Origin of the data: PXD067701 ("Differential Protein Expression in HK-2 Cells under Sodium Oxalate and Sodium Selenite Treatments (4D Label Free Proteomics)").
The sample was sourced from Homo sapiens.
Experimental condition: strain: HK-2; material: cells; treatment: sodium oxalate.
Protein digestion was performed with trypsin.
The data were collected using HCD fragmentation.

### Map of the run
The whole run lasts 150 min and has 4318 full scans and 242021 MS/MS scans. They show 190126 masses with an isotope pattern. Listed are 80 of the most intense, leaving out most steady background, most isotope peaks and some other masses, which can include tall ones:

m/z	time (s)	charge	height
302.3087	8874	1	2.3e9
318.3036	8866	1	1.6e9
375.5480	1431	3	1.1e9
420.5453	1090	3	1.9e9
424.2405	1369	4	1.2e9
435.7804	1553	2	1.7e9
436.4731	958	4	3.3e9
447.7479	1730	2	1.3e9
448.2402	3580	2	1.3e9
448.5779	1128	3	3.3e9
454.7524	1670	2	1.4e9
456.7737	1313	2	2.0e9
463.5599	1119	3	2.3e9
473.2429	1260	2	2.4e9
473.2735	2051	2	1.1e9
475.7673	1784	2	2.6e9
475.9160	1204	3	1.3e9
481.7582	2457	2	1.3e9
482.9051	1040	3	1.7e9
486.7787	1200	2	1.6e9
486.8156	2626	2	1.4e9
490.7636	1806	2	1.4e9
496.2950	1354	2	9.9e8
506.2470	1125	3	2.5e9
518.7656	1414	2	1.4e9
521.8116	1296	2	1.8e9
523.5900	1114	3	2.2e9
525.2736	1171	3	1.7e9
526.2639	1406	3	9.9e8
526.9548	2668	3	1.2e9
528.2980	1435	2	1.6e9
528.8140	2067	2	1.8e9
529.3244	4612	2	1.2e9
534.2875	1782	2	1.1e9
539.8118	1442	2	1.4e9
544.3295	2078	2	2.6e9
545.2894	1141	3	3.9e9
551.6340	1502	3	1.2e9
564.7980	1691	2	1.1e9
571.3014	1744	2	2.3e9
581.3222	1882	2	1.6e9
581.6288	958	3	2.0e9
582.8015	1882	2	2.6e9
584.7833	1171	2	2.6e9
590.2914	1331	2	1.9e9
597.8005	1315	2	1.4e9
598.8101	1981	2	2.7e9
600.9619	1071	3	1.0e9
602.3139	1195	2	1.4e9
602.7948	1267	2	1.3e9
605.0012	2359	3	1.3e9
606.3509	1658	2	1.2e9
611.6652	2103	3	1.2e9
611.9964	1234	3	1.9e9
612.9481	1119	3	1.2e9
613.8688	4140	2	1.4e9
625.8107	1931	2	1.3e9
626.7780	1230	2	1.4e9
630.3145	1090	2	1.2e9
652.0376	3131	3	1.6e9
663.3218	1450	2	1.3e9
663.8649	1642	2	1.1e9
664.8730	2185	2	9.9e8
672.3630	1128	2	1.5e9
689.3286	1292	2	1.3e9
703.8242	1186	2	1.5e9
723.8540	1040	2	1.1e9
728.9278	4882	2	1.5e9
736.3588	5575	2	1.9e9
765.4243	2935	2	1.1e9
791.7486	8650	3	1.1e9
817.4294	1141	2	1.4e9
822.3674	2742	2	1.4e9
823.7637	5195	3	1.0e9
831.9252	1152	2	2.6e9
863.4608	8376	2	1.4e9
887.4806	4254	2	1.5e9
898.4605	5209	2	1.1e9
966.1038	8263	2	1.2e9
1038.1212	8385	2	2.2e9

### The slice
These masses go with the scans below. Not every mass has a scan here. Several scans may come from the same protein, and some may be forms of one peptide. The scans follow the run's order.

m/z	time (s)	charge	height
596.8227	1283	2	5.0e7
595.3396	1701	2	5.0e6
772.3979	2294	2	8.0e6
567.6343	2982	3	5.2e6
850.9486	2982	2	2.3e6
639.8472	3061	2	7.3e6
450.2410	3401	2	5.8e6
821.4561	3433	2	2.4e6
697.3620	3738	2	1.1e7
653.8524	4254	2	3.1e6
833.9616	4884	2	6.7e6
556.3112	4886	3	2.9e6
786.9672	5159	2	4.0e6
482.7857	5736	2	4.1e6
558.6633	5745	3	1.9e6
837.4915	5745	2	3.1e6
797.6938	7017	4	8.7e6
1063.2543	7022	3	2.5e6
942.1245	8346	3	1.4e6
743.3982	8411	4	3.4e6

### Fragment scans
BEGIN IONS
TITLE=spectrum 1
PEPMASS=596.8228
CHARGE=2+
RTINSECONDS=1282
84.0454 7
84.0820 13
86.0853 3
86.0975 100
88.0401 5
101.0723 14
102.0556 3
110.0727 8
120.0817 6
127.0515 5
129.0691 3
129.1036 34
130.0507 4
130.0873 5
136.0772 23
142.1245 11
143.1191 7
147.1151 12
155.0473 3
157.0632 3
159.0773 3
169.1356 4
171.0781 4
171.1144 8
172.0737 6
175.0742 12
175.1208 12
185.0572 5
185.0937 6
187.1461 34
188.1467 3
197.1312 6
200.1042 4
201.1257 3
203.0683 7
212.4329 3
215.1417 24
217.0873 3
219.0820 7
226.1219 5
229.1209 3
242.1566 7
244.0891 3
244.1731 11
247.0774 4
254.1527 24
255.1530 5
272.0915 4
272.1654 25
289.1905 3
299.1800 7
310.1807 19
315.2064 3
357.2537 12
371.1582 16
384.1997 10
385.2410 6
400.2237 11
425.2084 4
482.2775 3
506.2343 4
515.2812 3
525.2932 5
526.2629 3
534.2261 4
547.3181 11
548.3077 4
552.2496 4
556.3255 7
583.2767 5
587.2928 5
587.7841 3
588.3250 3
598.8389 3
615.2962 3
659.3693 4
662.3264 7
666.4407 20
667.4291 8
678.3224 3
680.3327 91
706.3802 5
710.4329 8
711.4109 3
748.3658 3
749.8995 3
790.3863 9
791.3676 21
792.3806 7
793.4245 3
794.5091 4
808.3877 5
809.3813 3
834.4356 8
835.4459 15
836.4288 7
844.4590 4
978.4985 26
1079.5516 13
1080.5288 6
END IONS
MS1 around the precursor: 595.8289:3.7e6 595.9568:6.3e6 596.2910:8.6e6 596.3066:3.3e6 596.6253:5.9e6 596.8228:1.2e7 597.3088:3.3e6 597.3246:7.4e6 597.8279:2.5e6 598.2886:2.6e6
Proposed peptide: ITGLQPGTDYK
Confidence: 99%
Fragment matches: 147.1151 -> y1, 310.1807 -> y2, 425.2084 -> y3, 526.2629 -> y4, 583.2767 -> y5, 680.3327 -> y6, 808.3877 -> y7, 978.4985 -> y9, 1079.5516 -> y10, 215.1417 -> b2, 272.1654 -> b3, 129.1036 -> y1-H2O, 130.0873 -> y1-NH3, 662.3264 -> y6-H2O, 790.3863 -> y7-H2O, 791.3676 -> y7-NH3, 197.1312 -> b2-H2O, 254.1527 -> b3-H2O, 187.1461 -> a2, 244.1731 -> a3, 143.1191 -> int GL-CO, 159.0773 -> int TG, 171.1144 -> int GL, 226.1219 -> int QP, 371.1582 -> int PGTD, 400.2237 -> int TGLQ, 534.2261 -> int PGTDY, 84.0454 -> imm. Q-NH3, 84.0820 -> imm. K-NH3, 86.0975 -> imm. L/I, 88.0401 -> imm. D, 101.0723 -> imm. Q, 136.0772 -> imm. Y

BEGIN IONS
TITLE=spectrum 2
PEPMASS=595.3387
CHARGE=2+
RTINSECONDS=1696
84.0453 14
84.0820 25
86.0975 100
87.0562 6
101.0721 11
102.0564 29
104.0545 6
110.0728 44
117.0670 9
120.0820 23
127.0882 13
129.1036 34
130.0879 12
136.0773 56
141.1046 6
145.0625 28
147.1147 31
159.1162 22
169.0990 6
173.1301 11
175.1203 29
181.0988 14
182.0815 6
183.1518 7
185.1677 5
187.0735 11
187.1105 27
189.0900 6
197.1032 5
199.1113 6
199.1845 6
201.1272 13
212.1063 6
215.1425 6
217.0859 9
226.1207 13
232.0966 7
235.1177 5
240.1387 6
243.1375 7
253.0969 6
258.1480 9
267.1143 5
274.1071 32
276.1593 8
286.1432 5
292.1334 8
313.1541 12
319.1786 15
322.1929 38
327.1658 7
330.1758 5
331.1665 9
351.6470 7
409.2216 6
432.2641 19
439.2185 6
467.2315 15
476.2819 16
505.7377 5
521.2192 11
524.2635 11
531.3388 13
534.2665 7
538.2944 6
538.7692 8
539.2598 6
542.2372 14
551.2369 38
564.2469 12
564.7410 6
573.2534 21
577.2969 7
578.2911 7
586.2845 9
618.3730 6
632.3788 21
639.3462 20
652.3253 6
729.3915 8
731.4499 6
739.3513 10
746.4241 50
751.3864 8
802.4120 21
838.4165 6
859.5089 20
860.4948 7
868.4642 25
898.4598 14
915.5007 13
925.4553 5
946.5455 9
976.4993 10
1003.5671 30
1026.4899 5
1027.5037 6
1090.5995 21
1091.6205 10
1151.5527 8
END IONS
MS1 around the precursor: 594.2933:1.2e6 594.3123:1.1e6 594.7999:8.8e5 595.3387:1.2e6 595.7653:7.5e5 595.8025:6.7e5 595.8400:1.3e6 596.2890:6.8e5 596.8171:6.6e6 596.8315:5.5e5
Proposed peptide: VSGSINTVLGSR
Confidence: 99%
Fragment matches: 175.1203 -> y1, 319.1786 -> y3, 432.2641 -> y4, 531.3388 -> y5, 632.3788 -> y6, 746.4241 -> y7, 859.5089 -> y8, 946.5455 -> y9, 1003.5671 -> y10, 1090.5995 -> y11, 187.1105 -> b2, 331.1665 -> b4, 729.3915 -> y7-NH3, 169.0990 -> b2-H2O, 226.1207 -> b3-H2O, 313.1541 -> b4-H2O, 159.1162 -> a2, 232.0966 -> int SGS, 240.1387 -> int GSI-H2O, 258.1480 -> int GSI, 86.0975 -> imm. L/I, 87.0562 -> imm. N

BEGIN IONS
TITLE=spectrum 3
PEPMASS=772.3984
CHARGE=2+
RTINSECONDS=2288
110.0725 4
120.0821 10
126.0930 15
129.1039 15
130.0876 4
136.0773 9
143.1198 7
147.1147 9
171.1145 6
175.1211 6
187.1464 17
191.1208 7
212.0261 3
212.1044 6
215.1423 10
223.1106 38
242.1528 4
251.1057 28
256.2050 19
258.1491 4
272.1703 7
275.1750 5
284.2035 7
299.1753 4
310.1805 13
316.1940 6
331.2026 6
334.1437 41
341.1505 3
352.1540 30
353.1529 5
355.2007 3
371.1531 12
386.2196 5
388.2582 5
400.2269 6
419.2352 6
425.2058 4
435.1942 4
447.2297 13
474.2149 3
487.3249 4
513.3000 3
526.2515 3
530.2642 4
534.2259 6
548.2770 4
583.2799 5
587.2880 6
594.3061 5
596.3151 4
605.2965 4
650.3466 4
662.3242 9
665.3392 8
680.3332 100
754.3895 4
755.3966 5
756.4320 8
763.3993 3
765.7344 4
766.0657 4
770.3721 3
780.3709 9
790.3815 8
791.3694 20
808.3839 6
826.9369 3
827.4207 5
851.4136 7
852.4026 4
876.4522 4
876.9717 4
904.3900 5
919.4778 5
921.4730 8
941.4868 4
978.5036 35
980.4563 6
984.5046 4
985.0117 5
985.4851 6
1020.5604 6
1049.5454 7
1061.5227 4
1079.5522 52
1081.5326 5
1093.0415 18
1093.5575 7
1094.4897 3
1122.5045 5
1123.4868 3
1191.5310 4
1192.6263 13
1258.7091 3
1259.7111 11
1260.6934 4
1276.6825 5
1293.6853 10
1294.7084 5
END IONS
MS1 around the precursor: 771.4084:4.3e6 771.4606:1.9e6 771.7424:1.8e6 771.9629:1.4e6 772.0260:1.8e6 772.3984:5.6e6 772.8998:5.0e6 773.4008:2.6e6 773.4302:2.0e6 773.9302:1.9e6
Against scan 1, this peptide measures about 351.15 Da heavier. The peaks in common include scan 1's y2, y3, y4, y5, y6, y7, y9 and y10.
Proposed peptide: SYTITGLQPGTDYK
Confidence: 99%
Fragment matches: 147.1147 -> y1, 310.1805 -> y2, 425.2058 -> y3, 526.2515 -> y4, 583.2799 -> y5, 680.3332 -> y6, 808.3839 -> y7, 921.4730 -> y8, 978.5036 -> y9, 1079.5522 -> y10, 1192.6263 -> y11, 1293.6853 -> y12, 251.1057 -> b2, 352.1540 -> b3, 129.1039 -> y1-H2O, 130.0876 -> y1-NH3, 662.3242 -> y6-H2O, 790.3815 -> y7-H2O, 791.3694 -> y7-NH3, 334.1437 -> b3-H2O, 447.2297 -> b4-H2O, 548.2770 -> b5-H2O, 605.2965 -> b6-H2O, 223.1106 -> a2, 763.3993 -> prec-H2O++, 143.1198 -> int GL-CO, 171.1145 -> int GL, 187.1464 -> int TI-CO, 215.1423 -> int TI, 242.1528 -> int LQ, 299.1753 -> int GLQ, 400.2269 -> int TGLQ, 534.2259 -> int PGTDY, 136.0773 -> imm. Y

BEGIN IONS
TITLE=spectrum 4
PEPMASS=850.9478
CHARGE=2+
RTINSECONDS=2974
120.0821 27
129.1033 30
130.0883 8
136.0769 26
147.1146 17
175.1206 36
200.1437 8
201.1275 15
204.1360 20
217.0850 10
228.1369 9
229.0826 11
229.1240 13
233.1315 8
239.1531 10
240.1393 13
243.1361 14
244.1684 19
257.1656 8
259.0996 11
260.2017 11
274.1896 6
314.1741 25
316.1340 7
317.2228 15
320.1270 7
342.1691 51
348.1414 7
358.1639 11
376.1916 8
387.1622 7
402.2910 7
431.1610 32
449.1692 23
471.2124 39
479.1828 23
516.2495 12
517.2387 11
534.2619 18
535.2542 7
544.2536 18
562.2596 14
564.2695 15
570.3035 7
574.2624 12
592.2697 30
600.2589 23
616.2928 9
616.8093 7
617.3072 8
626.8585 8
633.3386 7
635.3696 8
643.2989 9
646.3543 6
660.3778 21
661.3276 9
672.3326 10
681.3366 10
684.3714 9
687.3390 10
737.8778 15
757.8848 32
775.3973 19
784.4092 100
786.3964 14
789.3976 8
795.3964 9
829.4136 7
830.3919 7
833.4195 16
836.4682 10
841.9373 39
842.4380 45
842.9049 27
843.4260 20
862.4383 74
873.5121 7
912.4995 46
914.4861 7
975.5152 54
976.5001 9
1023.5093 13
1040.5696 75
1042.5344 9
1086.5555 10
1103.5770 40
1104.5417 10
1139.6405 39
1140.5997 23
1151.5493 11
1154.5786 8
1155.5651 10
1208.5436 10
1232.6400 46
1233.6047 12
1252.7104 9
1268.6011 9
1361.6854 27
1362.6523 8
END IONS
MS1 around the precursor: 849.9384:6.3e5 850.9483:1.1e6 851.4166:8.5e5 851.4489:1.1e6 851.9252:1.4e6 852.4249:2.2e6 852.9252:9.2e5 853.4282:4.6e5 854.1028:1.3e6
Proposed peptide: EGFDLVQKPSYYVR
Confidence: 99%
Fragment matches: 175.1206 -> y1, 274.1896 -> y2, 687.3390 -> y5, 784.4092 -> y6, 912.4995 -> y7, 1040.5696 -> y8, 1139.6405 -> y9, 570.3035 -> y9++, 1252.7104 -> y10, 626.8585 -> y10++, 684.3714 -> y11++, 449.1692 -> b4, 562.2596 -> b5, 661.3276 -> b6, 789.3976 -> b7, 257.1656 -> y2-NH3, 1023.5093 -> y8-NH3, 316.1340 -> b3-H2O, 431.1610 -> b4-H2O, 544.2536 -> b5-H2O, 643.2989 -> b6-H2O, 534.2619 -> a5, 841.9373 -> prec-H2O++, 842.4380 -> prec-NH3++, 320.1270 -> int GFD, 376.1916 -> int FDL, 120.0821 -> imm. F, 136.0769 -> imm. Y

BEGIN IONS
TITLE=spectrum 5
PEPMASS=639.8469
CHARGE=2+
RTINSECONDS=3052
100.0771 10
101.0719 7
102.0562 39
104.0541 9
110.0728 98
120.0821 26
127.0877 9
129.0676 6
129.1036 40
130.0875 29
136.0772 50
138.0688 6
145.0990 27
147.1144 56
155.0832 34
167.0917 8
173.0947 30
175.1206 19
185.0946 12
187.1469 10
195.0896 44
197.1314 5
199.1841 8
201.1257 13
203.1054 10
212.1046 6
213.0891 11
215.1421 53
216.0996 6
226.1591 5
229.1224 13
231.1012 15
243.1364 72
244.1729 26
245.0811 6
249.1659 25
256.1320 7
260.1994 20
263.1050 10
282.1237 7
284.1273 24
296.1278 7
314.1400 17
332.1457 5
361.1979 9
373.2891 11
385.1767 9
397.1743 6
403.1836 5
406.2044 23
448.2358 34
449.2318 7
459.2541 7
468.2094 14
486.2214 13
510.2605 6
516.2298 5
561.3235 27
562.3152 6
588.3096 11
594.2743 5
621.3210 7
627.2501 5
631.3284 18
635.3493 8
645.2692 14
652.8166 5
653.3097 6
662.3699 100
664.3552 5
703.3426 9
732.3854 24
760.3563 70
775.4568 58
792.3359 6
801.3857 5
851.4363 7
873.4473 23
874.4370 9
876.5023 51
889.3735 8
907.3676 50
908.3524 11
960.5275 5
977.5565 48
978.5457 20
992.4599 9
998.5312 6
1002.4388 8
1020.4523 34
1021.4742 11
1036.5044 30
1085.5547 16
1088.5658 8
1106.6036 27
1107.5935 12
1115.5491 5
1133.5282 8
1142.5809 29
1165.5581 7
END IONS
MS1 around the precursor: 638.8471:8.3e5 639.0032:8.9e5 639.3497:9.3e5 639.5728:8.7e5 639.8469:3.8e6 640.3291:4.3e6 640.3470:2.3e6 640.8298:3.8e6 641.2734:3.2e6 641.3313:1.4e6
Proposed peptide: ATETTITISWR
Confidence: 99%
Fragment matches: 175.1206 -> y1, 361.1979 -> y2, 448.2358 -> y3, 561.3235 -> y4, 662.3699 -> y5, 775.4568 -> y6, 876.5023 -> y7, 977.5565 -> y8, 1106.6036 -> y9, 173.0947 -> b2, 403.1836 -> b4, 960.5275 -> y8-NH3, 1088.5658 -> y9-H2O, 155.0832 -> b2-H2O, 284.1273 -> b3-H2O, 385.1767 -> b4-H2O, 486.2214 -> b5-H2O, 145.0990 -> a2, 631.3284 -> prec-NH3++, 102.0562 -> imm. E

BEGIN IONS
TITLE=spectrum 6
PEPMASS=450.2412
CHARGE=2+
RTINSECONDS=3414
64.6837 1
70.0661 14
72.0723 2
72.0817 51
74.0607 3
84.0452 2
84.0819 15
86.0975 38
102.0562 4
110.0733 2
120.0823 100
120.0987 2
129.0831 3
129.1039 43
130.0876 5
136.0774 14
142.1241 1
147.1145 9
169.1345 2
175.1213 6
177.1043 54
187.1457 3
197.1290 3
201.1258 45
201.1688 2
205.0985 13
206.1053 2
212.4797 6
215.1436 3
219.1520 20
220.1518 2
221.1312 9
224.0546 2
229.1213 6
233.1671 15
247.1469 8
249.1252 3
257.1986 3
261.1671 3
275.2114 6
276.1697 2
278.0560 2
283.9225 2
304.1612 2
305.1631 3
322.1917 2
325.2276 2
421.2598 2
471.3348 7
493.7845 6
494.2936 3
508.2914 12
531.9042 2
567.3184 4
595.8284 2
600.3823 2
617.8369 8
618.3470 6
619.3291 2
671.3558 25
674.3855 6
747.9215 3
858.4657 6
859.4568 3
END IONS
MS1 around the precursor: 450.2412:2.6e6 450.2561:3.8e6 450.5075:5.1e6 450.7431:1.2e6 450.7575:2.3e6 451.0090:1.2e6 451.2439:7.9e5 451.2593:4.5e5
Proposed peptide: DIYSVFR
Confidence: 65%
Not ruled out: none of these, probability 35%
Fragment matches: 175.1213 -> y1, 322.1917 -> y2, 421.2598 -> y3, 508.2914 -> y4, 671.3558 -> y5, 229.1213 -> b2, 305.1631 -> y2-NH3, 201.1258 -> a2, 219.1520 -> int VF-CO, 247.1469 -> int VF, 72.0817 -> imm. V, 86.0975 -> imm. L/I, 120.0823 -> imm. F, 136.0774 -> imm. Y

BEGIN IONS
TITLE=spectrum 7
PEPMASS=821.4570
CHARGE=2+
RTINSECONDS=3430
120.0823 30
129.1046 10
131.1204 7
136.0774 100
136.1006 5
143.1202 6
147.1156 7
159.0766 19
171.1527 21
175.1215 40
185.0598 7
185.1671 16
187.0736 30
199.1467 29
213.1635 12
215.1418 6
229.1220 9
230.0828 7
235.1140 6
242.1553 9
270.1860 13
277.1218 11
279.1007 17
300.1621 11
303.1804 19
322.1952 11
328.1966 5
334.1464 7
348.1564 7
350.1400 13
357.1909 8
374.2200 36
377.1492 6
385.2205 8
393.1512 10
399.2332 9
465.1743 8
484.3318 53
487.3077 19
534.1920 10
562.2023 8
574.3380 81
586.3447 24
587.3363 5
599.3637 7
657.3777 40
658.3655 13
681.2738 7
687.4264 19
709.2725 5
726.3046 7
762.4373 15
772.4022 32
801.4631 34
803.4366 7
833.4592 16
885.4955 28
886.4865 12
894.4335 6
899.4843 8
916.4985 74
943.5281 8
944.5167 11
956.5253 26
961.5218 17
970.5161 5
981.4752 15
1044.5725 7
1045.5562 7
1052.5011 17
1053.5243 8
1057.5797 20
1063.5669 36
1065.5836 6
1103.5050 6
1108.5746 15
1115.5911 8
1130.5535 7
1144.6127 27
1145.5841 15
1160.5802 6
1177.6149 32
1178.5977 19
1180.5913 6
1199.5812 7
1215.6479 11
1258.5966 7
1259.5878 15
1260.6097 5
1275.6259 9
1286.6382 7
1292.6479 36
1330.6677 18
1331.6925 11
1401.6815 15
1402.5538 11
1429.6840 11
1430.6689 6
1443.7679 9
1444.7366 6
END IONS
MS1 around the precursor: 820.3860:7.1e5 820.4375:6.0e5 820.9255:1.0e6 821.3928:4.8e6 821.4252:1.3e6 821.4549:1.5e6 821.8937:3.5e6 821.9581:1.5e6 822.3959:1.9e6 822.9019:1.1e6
Proposed peptide: VVIDASTAIDAPSNLR
Confidence: 99%
Fragment matches: 175.1215 -> y1, 586.3447 -> y5, 657.3777 -> y6, 772.4022 -> y7, 885.4955 -> y8, 956.5253 -> y9, 1057.5797 -> y10, 1144.6127 -> y11, 1215.6479 -> y12, 1330.6677 -> y13, 1443.7679 -> y14, 199.1467 -> b2, 385.2205 -> y3-NH3, 171.1527 -> a2

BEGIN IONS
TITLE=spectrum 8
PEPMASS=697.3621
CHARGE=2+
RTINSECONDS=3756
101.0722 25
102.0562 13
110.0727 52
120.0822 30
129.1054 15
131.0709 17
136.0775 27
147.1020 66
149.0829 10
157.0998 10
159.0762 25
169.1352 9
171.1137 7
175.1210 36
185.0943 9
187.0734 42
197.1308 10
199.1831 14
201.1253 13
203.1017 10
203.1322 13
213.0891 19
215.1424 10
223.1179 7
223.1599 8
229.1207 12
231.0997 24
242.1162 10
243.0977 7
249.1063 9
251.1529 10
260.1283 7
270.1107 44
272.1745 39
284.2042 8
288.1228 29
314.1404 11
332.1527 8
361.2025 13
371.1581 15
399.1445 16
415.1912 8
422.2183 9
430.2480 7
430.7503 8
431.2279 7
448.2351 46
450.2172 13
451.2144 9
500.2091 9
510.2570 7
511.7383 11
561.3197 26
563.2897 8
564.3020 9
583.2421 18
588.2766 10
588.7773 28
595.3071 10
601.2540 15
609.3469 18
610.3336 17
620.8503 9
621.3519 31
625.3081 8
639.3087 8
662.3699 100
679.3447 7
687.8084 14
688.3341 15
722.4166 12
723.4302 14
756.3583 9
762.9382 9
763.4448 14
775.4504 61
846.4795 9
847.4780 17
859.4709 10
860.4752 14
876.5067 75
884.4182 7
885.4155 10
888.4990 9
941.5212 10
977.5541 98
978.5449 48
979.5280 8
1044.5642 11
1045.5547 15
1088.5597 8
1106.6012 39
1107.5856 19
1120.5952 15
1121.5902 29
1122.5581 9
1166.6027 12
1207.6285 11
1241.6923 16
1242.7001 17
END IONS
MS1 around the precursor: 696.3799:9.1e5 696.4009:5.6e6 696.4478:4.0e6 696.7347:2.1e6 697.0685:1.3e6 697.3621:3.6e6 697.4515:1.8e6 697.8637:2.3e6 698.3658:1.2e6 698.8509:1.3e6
Compared with scan 5, this peptide measures about 115.03 Da heavier. Shared peaks include that scan's y2, y3, y4, y5, y6, y7, y8 and y9. Shifted by that mass: scan 5's b2 to 288.1228 (b3 here).
Proposed peptide: DATETTITISWR
Confidence: 99%
Fragment matches: 175.1210 -> y1, 361.2025 -> y2, 448.2351 -> y3, 561.3197 -> y4, 662.3699 -> y5, 775.4504 -> y6, 876.5067 -> y7, 977.5541 -> y8, 1106.6012 -> y9, 187.0734 -> b2, 288.1228 -> b3, 859.4709 -> y7-NH3, 270.1107 -> b3-H2O, 500.2091 -> b5-H2O, 601.2540 -> b6-H2O, 159.0762 -> a2, 260.1283 -> a3, 102.0562 -> imm. E

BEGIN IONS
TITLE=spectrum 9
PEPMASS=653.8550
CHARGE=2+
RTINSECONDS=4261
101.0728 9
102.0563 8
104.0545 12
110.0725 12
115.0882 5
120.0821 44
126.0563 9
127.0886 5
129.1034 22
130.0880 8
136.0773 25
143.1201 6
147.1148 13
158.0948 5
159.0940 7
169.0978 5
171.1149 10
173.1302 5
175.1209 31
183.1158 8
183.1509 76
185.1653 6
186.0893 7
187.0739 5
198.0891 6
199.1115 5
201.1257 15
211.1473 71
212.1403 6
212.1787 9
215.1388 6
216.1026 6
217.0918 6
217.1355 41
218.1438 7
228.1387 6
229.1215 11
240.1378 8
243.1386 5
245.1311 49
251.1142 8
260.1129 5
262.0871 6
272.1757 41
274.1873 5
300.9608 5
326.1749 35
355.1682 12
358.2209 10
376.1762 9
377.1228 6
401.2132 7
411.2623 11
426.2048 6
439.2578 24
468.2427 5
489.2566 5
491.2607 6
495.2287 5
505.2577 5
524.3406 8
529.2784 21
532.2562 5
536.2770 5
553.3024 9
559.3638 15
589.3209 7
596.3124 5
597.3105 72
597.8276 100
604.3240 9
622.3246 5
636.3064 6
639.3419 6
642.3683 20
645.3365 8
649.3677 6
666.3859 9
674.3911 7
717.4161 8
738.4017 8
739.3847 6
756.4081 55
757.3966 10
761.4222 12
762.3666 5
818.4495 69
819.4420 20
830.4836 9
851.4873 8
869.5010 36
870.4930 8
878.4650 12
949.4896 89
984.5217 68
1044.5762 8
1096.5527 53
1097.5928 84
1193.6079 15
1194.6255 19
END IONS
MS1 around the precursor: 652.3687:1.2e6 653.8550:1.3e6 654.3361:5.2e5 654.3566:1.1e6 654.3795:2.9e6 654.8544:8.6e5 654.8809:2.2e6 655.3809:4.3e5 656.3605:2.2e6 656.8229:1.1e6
Proposed peptide: IPFMGSDVSVVR
Confidence: 99%
Fragment matches: 175.1209 -> y1, 274.1873 -> y2, 559.3638 -> y5, 674.3911 -> y6, 761.4222 -> y7, 818.4495 -> y8, 949.4896 -> y9, 1096.5527 -> y10, 1193.6079 -> y11, 597.3105 -> y11++, 211.1473 -> b2, 358.2209 -> b3, 489.2566 -> b4, 158.0948 -> y1-NH3, 401.2132 -> y8-NH3++, 183.1509 -> a2, 645.3365 -> prec-NH3++, 376.1762 -> int PFM, 104.0545 -> imm. M, 120.0821 -> imm. F

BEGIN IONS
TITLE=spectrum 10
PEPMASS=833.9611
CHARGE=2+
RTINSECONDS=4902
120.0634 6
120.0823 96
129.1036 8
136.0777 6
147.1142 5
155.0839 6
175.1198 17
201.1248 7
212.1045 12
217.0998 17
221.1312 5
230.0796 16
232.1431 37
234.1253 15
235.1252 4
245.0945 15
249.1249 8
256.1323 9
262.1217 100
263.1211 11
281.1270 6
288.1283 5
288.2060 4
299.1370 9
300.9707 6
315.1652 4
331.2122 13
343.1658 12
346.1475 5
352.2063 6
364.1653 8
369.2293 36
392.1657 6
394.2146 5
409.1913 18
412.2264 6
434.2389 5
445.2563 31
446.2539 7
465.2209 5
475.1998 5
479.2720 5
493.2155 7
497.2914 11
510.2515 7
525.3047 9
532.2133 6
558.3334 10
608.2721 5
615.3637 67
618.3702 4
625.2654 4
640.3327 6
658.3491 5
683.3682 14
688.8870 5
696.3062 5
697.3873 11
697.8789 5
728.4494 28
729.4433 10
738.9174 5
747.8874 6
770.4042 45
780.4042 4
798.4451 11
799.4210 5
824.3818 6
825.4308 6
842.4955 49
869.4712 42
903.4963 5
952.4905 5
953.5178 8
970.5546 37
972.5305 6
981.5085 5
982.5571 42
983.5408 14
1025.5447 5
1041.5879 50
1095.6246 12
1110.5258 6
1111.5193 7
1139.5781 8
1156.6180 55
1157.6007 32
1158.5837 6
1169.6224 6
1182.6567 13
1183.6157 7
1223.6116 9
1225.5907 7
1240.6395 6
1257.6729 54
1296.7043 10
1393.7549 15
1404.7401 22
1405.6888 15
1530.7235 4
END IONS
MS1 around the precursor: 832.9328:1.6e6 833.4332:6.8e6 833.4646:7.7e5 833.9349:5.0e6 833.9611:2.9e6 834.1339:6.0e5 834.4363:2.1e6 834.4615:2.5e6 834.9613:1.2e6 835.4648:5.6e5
Proposed peptide: ATTPNSLLVSWQPPR
Confidence: 99%
Fragment matches: 175.1198 -> y1, 369.2293 -> y3, 497.2914 -> y4, 683.3682 -> y5, 770.4042 -> y6, 869.4712 -> y7, 982.5571 -> y8, 1095.6246 -> y9, 1182.6567 -> y10, 1296.7043 -> y11, 1393.7549 -> y12, 697.3873 -> y12++, 798.4451 -> b8, 352.2063 -> y3-NH3, 640.3327 -> y11-NH3++, 688.8870 -> y12-NH3++, 738.9174 -> y13-H2O++, 155.0839 -> b2-H2O, 256.1323 -> b3-H2O, 825.4308 -> prec-NH3++, 281.1270 -> int PNS-H2O, 299.1370 -> int PNS, 525.3047 -> int PNSLL

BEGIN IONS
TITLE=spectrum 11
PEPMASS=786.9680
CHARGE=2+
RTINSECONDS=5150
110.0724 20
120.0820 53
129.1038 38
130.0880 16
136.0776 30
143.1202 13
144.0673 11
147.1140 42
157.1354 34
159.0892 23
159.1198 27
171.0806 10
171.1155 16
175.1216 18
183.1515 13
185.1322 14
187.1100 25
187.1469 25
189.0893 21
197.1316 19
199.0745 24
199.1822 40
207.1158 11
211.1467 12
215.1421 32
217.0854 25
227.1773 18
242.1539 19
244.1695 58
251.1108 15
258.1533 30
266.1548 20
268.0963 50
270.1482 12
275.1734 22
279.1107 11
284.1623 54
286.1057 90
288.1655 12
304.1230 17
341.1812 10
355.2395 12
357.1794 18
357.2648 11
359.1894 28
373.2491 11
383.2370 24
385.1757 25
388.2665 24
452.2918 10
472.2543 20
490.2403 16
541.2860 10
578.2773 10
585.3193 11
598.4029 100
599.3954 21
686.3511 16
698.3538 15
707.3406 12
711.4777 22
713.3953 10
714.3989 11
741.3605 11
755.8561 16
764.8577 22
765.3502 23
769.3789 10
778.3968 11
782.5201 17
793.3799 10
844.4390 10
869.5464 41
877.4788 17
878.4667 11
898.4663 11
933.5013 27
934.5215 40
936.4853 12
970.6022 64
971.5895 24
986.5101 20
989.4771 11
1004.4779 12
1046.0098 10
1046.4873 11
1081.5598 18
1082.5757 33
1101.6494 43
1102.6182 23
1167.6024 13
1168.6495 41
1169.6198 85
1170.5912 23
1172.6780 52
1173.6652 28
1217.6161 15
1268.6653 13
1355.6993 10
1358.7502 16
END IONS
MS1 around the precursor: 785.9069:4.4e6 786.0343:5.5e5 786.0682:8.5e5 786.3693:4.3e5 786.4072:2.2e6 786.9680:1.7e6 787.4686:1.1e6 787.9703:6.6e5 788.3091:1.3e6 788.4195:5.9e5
Proposed peptide: ITSVAMTSALPIIQK
Confidence: 99%
Fragment matches: 147.1140 -> y1, 275.1734 -> y2, 598.4029 -> y5, 711.4777 -> y6, 782.5201 -> y7, 869.5464 -> y8, 970.6022 -> y9, 1101.6494 -> y10, 1172.6780 -> y11, 1358.7502 -> y13, 215.1421 -> b2, 129.1038 -> y1-H2O, 130.0880 -> y1-NH3, 197.1316 -> b2-H2O, 284.1623 -> b3-H2O, 383.2370 -> b4-H2O, 585.3193 -> b6-H2O, 686.3511 -> b7-H2O, 844.4390 -> b9-H2O, 187.1469 -> a2, 355.2395 -> int IIQ, 452.2918 -> int PIIQ

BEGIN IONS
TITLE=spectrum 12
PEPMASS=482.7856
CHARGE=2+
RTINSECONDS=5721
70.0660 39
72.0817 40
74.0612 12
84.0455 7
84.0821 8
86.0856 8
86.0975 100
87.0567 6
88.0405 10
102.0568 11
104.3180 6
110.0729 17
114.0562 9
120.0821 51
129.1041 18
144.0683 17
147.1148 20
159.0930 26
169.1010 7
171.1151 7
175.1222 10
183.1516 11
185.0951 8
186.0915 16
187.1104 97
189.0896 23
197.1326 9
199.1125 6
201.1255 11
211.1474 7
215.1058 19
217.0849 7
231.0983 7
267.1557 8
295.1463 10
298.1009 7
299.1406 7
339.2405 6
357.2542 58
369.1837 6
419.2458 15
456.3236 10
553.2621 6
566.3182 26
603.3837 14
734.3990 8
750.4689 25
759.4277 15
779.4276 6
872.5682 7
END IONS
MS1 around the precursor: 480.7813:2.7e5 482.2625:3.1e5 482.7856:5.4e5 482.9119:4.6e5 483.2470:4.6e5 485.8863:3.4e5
Proposed peptide: DVFFVPLK
Confidence: 98%
Fragment matches: 147.1148 -> y1, 357.2542 -> y3, 456.3236 -> y4, 750.4689 -> y6, 215.1058 -> b2, 129.1041 -> y1-H2O, 88.0405 -> a1, 187.1104 -> a2, 183.1516 -> int PL-CO, 197.1326 -> int VP, 211.1474 -> int PL, 295.1463 -> int FF, 70.0660 -> imm. P, 72.0817 -> imm. V, 84.0821 -> imm. K-NH3, 86.0975 -> imm. L/I, 120.0821 -> imm. F

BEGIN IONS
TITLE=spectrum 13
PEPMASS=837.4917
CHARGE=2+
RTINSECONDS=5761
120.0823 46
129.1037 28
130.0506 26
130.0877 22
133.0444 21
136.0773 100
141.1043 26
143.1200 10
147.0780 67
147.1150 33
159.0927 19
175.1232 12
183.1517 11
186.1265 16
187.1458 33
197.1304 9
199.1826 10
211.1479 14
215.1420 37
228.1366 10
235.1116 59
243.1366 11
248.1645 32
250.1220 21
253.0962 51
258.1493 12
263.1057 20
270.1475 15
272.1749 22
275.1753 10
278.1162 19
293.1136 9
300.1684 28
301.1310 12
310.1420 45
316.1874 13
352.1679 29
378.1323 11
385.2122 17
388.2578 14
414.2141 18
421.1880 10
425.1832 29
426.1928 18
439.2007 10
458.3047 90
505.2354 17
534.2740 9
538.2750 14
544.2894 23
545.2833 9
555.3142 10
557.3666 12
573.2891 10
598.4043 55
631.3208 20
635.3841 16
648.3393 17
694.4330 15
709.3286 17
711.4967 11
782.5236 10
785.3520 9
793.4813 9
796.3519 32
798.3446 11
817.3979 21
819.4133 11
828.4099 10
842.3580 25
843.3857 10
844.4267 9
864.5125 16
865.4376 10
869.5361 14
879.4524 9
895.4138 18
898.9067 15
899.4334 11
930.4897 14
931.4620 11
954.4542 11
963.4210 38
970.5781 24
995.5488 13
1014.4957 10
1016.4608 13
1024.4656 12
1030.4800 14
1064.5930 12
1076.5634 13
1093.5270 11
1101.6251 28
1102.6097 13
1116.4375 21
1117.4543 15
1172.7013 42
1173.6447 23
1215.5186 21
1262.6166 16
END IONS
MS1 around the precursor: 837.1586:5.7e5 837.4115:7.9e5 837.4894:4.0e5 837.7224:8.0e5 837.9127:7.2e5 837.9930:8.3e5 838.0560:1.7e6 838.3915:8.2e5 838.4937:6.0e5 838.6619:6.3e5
Relative to scan 11, this peptide measures about 101.05 Da heavier. The peaks in common include that scan's y1, y2, y7, y8 and y10. Moved by the same mass: that scan's b2 to 316.1874 (b3 here).
Proposed peptide: TITSVAMTSALPIIQK
Confidence: 90%
Fragment matches: 147.1150 -> y1, 275.1753 -> y2, 388.2578 -> y3, 782.5236 -> y7, 869.5361 -> y8, 970.5781 -> y9, 1101.6251 -> y10, 215.1420 -> b2, 316.1874 -> b3, 1076.5634 -> b11, 129.1037 -> y1-H2O, 130.0877 -> y1-NH3, 258.1493 -> y2-NH3, 197.1304 -> b2-H2O, 385.2122 -> b4-H2O, 555.3142 -> b6-H2O, 187.1458 -> a2

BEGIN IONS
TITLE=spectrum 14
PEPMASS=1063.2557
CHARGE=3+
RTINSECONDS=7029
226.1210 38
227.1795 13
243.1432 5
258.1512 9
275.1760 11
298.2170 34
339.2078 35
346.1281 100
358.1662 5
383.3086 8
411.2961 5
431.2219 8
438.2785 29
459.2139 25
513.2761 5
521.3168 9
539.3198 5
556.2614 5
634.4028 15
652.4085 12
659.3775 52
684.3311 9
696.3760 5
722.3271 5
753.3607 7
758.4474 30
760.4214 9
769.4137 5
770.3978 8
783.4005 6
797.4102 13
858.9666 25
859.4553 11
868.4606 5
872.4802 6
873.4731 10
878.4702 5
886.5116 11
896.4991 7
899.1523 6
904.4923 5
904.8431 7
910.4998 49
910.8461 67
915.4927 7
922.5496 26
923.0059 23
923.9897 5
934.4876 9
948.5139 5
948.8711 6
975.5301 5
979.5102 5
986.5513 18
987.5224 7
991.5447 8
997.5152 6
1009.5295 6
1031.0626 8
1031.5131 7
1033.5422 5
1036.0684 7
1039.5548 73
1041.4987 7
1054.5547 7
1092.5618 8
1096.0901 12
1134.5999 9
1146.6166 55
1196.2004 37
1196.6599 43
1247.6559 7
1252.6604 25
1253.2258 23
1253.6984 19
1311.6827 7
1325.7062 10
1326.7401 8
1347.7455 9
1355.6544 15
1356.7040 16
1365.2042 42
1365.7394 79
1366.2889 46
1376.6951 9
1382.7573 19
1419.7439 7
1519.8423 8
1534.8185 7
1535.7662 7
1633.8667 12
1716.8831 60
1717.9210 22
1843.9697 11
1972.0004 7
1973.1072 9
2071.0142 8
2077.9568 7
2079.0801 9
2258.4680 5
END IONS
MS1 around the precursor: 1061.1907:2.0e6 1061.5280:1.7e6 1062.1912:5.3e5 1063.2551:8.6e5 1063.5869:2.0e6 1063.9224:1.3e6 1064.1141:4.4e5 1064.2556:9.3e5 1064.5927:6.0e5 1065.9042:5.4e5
Proposed peptide: TDELPQLVTLPHPNLHGPEILDVPSTVQK
Confidence: 99%
Fragment matches: 275.1760 -> y2, 659.3775 -> y6, 758.4474 -> y7, 873.4731 -> y8, 986.5513 -> y9, 1325.7062 -> y12, 1382.7573 -> y13, 760.4214 -> y14++, 1843.9697 -> y17, 1039.5548 -> y19++, 1096.0901 -> y20++, 1146.6166 -> y21++, 346.1281 -> b3, 459.2139 -> b4, 556.2614 -> b5, 684.3311 -> b6, 797.4102 -> b7, 997.5152 -> b9, 1365.7394 -> y13-NH3, 1534.8185 -> y28-H2O++, 878.4702 -> b8-H2O, 979.5102 -> b9-H2O, 769.4137 -> b14-H2O++, 1092.5618 -> b20-H2O++, 539.3198 -> int PQLVT, 652.4085 -> int PQLVTL

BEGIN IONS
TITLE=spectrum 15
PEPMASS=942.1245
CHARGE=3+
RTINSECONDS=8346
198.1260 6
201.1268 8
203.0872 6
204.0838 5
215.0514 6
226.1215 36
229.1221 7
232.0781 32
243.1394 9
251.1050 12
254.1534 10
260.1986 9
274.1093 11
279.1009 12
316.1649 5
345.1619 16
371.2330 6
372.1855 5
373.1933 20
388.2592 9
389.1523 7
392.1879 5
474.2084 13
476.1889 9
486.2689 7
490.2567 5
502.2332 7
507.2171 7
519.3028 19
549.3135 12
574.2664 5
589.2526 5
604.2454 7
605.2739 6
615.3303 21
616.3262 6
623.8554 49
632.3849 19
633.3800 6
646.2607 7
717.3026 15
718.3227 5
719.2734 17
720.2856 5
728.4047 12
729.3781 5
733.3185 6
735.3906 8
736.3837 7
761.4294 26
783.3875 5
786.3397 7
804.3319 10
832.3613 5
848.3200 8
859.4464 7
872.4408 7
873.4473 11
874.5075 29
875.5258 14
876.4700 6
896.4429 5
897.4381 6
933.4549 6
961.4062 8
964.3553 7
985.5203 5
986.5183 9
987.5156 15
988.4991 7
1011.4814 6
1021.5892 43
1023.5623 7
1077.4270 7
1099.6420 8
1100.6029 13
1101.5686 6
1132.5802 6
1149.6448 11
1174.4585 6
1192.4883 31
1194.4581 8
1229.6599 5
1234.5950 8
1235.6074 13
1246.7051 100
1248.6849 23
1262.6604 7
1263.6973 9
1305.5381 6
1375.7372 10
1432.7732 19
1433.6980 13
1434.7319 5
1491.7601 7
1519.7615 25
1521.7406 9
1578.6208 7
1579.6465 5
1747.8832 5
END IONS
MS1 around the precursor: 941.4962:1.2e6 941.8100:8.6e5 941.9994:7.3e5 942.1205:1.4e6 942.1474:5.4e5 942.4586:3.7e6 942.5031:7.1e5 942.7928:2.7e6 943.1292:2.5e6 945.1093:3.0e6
Proposed peptide: AC[+57.0215]IEN[+0.9840]GASC[+57.0215]IDISGEPQFLELMQLK
Confidence: 95%
Fragment matches: 260.1986 -> y2, 388.2592 -> y3, 519.3028 -> y4, 632.3849 -> y5, 761.4294 -> y6, 874.5075 -> y7, 1021.5892 -> y8, 1149.6448 -> y9, 1246.7051 -> y10, 623.8554 -> y10++, 1375.7372 -> y11, 1432.7732 -> y12, 1519.7615 -> y13, 1747.8832 -> y15, 232.0781 -> b2, 345.1619 -> b3, 474.2084 -> b4, 646.2607 -> b6, 717.3026 -> b7, 804.3319 -> b8, 964.3553 -> b9, 1077.4270 -> b10, 1192.4883 -> b11, 1305.5381 -> b12, 1578.6208 -> b15, 371.2330 -> y3-NH3, 1229.6599 -> y10-NH3, 615.3303 -> y10-NH3++, 1174.4585 -> b11-H2O, 204.0838 -> a2, 198.1260 -> int PQ-CO, 201.1268 -> int IS, 226.1215 -> int PQ, 229.1221 -> int ID, 373.1933 -> int PQF, 389.1523 -> int C[+57.0215]ID, 476.1889 -> int SC[+57.0215]ID, 502.2332 -> int EPQF, 728.4047 -> int PQFLEL

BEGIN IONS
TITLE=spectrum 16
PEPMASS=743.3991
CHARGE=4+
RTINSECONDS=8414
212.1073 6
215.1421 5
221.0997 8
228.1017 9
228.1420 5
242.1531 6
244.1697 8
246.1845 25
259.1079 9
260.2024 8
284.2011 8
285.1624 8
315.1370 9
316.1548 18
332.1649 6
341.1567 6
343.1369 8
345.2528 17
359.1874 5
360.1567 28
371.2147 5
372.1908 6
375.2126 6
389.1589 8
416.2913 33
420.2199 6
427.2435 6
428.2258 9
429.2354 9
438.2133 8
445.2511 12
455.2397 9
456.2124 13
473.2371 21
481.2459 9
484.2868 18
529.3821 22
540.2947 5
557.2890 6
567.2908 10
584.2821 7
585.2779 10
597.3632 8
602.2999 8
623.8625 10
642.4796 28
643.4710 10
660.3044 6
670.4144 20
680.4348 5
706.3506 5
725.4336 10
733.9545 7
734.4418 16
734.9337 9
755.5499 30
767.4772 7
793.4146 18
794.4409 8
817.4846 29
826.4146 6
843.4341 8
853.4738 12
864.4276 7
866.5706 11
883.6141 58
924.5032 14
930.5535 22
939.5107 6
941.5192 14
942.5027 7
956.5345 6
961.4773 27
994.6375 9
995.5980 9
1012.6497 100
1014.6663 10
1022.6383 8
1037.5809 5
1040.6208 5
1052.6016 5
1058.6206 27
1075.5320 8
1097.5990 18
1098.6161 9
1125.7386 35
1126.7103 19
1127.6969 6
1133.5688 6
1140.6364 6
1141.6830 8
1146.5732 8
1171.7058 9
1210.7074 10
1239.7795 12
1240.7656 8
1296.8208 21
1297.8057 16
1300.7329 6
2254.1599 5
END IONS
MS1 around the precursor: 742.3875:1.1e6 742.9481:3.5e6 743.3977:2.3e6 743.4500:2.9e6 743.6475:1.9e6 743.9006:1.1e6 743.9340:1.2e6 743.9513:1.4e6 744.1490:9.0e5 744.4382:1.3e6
Proposed peptide: LGRPTLSSEVGIIIC[+57.0215]DIANPASLDEMAK
Confidence: 60%
Not ruled out: none of these, probability 40%
Fragment matches: 706.3506 -> y6, 864.4276 -> y8, 961.4773 -> y9, 481.2459 -> y9++, 1075.5320 -> y10, 1146.5732 -> y11, 725.4336 -> b7, 941.5192 -> b9, 1097.5990 -> b11, 1210.7074 -> b12, 332.1649 -> y3-NH3, 794.4409 -> b8-H2O, 924.5032 -> b9-NH3, 540.2947 -> b11-H2O++, 939.5107 -> b18-H2O++

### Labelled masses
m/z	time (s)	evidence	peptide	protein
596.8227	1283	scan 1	ITGLQPGTDYK	FN1
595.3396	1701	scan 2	VSGSINTVLGSR	PLIN2
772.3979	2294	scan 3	SYTITGLQPGTDYK	FN1
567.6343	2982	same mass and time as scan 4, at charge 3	EGFDLVQKPSYYVR	PLIN2
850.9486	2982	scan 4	EGFDLVQKPSYYVR	PLIN2
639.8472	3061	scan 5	ATETTITISWR	FN1
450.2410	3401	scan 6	DIYSVFR (uncertain)	PLIN2, if the peptide is right
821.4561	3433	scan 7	VVIDASTAIDAPSNLR	FN1
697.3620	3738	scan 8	DATETTITISWR	FN1
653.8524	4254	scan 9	IPFMGSDVSVVR	SCCPDH
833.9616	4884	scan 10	ATTPNSLLVSWQPPR	FN1
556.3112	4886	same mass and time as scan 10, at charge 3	ATTPNSLLVSWQPPR	FN1
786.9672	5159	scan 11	ITSVAMTSALPIIQK	PLIN2
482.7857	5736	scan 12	DVFFVPLK	CDKN2AIP
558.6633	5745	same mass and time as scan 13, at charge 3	TITSVAMTSALPIIQK	PLIN2
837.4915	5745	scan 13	TITSVAMTSALPIIQK	PLIN2
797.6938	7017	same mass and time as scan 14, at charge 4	TDELPQLVTLPHPNLHGPEILDVPSTVQK	FN1
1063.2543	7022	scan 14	TDELPQLVTLPHPNLHGPEILDVPSTVQK	FN1
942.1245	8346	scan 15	AC[+57.0215]IEN[+0.9840]GASC[+57.0215]IDISGEPQFLELMQLK	SCCPDH
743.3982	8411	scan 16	LGRPTLSSEVGIIIC[+57.0215]DIANPASLDEMAK (uncertain)	SCCPDH, if the peptide is right

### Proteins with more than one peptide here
- Scans 1, 3, 5, 7, 8, 10 and 14: 7 peptides of Fibronectin (FN1, P02751). These scans cover residues 1915-1926, 1958-1971, 1986-2001, 2004-2018 and 2082-2110 of its 2477 residues.
- Scans 2, 4, 11 and 13: 4 peptides of Perilipin-2 (PLIN2, Q99541). These scans cover residues 56-71, 156-167 and 206-219 of its 437 residues. Scan 6 may belong here too.
- Scans 9 and 15: 2 peptides of Saccharopine dehydrogenase-like oxidoreductase (SCCPDH, Q8NBX0). These scans cover residues 112-136 and 246-257 of its 429 residues. Scan 16 may belong here too.